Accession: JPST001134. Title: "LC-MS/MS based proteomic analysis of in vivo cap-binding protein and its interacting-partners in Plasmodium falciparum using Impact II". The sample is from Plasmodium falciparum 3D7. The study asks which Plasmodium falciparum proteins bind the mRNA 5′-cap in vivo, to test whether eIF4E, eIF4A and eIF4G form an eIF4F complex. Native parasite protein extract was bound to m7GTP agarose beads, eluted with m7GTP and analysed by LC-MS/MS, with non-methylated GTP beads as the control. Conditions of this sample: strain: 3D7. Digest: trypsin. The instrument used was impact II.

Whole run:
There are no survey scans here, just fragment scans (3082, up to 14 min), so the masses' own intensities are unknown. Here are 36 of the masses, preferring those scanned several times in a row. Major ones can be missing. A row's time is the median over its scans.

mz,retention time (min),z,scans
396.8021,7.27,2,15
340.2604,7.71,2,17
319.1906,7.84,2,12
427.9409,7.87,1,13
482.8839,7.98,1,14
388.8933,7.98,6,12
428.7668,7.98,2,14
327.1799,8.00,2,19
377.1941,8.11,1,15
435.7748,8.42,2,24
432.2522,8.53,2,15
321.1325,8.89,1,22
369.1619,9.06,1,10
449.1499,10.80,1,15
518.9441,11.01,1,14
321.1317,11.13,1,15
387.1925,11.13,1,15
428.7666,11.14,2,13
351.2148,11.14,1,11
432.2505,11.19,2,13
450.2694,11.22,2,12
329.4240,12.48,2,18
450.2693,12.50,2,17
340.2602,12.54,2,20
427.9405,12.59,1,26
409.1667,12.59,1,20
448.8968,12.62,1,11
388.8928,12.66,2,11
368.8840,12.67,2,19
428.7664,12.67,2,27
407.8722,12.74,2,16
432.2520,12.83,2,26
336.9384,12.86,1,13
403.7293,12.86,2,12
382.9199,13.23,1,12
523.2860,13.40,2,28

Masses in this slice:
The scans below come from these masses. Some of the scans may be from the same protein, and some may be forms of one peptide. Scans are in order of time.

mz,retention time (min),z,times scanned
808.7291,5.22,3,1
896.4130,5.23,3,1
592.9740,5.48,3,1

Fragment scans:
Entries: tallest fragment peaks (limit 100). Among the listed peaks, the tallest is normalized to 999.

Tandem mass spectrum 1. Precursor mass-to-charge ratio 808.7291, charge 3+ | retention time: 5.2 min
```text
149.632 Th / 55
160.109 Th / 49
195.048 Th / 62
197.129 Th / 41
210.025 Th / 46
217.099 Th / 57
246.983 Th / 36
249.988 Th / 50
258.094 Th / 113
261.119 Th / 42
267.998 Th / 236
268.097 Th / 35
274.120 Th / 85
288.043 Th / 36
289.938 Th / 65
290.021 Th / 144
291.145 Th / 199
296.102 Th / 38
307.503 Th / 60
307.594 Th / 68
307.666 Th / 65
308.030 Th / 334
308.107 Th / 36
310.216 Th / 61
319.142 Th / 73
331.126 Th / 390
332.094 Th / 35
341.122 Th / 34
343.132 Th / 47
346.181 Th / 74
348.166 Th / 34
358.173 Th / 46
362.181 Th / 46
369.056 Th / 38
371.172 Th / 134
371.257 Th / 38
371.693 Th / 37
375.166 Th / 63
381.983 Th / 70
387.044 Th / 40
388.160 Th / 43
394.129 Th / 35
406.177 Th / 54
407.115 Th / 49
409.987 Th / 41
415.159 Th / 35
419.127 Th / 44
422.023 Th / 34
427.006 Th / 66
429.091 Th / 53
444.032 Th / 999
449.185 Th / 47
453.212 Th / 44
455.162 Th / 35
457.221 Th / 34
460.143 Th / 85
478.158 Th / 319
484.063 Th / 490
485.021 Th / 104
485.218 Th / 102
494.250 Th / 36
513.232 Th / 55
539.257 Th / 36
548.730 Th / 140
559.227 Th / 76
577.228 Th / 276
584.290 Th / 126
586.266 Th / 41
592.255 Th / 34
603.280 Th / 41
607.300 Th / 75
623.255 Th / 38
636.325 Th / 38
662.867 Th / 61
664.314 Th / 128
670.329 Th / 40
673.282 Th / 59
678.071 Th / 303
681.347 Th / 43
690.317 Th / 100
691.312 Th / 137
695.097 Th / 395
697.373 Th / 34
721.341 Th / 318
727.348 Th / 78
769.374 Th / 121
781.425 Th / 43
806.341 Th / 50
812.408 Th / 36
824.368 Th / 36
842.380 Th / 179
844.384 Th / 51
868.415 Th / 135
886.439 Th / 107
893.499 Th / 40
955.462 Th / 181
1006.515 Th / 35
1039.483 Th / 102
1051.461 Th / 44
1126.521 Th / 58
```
Explained peaks:
670.329: y7
727.348: y8 +G
842.380: y9 +N(deam)
955.462: y10 +I
721.341: y14 2+
331.126: b3 +SDQ
478.158: b4 +M(ox)
577.228: b5 +V
690.317: b6 +L
886.439: b8 +PV
824.368: y9-H2O
460.143: b4-H2O
513.232: b5-CH4SO
559.227: b5-H2O
673.282: b6-NH3
868.415: b8-H2O
310.216: internal VLP
485.218: internal PC(cam)LN
584.290: internal PC(cam)LNV
697.373: internal PC(cam)LNVI
Putative peptide: SDQM(ox)VLPVPC(cam)LNVIN(deam)GGSHAGNK
ID confidence: 0.90

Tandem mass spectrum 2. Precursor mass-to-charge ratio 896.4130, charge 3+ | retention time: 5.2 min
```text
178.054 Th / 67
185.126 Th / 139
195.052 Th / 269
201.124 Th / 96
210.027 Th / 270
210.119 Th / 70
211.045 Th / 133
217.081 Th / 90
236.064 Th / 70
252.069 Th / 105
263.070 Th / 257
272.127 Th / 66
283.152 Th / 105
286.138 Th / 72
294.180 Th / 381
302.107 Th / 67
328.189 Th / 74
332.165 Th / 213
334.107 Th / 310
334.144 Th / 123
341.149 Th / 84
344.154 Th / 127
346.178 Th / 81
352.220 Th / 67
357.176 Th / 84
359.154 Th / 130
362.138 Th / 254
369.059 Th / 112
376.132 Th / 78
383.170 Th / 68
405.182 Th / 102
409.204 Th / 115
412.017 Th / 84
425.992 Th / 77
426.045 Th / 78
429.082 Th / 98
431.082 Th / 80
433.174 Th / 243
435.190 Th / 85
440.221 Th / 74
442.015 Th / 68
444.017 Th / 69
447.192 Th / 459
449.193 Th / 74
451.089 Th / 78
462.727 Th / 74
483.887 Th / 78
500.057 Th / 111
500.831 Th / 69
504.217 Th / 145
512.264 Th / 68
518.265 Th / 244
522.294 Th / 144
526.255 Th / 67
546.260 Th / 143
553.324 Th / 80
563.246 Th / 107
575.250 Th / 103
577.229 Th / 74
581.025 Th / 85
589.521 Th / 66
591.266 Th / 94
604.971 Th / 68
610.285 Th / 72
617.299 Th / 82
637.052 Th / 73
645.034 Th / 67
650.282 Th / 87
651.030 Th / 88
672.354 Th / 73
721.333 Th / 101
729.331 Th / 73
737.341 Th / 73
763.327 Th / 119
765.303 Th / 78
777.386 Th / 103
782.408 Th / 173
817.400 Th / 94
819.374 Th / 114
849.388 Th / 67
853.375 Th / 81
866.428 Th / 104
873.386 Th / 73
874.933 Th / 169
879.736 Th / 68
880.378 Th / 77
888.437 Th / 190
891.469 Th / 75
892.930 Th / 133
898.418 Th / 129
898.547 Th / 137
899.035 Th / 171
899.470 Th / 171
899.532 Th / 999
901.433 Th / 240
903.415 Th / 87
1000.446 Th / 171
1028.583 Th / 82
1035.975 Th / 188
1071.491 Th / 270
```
Explained peaks:
294.180: y2 +FK
409.204: y3 +D
522.294: y4 +L
901.433: y7 +TYD
737.341: y12 2+
1000.446: y16 2+
1035.975: y17 2+ +A
1071.491: y18 2+ +A
185.126: b2 +IA
332.165: b3 +M(ox)
447.192: b4 +D
546.260: b5 +V
617.299: b6 +A
518.265: a5
286.138: internal DVA
334.107: internal AM(ox)D
357.176: internal DVAA
362.138: internal M(ox)DV
433.174: internal AM(ox)DV
435.190: internal ASEF
Putative peptide: IAM(ox)DVAASEFYNSENKTYDLDFK
ID confidence: 0.98

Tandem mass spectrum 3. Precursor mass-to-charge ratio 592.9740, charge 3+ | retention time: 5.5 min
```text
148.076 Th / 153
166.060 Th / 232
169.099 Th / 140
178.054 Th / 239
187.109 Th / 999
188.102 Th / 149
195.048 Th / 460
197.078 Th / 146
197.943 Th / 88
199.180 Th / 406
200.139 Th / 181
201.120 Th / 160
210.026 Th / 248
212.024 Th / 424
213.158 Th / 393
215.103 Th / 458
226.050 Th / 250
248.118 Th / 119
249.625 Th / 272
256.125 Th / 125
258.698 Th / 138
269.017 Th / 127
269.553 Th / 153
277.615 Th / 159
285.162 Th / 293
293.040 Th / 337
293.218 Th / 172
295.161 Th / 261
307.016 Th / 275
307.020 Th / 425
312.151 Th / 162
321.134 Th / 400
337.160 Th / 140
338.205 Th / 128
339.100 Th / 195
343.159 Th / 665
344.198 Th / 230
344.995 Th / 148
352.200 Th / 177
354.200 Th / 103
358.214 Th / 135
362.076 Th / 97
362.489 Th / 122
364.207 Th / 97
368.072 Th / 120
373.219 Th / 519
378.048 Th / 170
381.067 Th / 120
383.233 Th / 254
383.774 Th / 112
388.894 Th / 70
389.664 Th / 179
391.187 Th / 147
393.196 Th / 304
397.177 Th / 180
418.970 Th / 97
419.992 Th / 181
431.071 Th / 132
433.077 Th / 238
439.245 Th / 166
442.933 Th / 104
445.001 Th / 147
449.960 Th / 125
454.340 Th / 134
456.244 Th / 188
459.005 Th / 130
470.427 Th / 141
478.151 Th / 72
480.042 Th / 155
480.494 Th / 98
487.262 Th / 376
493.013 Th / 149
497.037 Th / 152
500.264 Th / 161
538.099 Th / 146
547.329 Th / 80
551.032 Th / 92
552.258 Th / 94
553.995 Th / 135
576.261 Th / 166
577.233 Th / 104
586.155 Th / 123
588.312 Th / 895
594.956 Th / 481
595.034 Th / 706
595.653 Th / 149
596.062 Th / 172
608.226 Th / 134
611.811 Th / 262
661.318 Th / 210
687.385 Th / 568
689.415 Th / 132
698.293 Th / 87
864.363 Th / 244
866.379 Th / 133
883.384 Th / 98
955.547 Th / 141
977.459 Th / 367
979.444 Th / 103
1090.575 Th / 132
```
Explained peaks:
373.219: y3 +PTR
487.262: y4 +N
588.312: y5 +T
687.385: y6 +V
344.198: y6 2+
611.811: y11 2+
215.103: b2 +DV
343.159: b3 +Q
456.244: b4 +I
864.363: b8
977.459: b9 +L
187.109: a2
Putative peptide: DVQIVGDDLLVTNPTR + a sodium ion in place of a proton (+21.982 Da) (site open)
ID confidence: 0.90

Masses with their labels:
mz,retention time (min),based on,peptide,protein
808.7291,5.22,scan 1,SDQM(ox)VLPVPC(cam)LNVIN(deam)GGSHAGNK,ENO
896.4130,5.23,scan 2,IAM(ox)DVAASEFYNSENKTYDLDFK,ENO
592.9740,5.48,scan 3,DVQIVGDDLLVTNPTR with a sodium ion in place of a proton (+21.982 Da); the site is not settled,ENO

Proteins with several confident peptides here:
- Scans 1, 2 and 3: 3 peptides of Enolase (ENO, Q8IJN7). These scans cover residues 148-170, 250-272 and 325-340 of its 446 residues.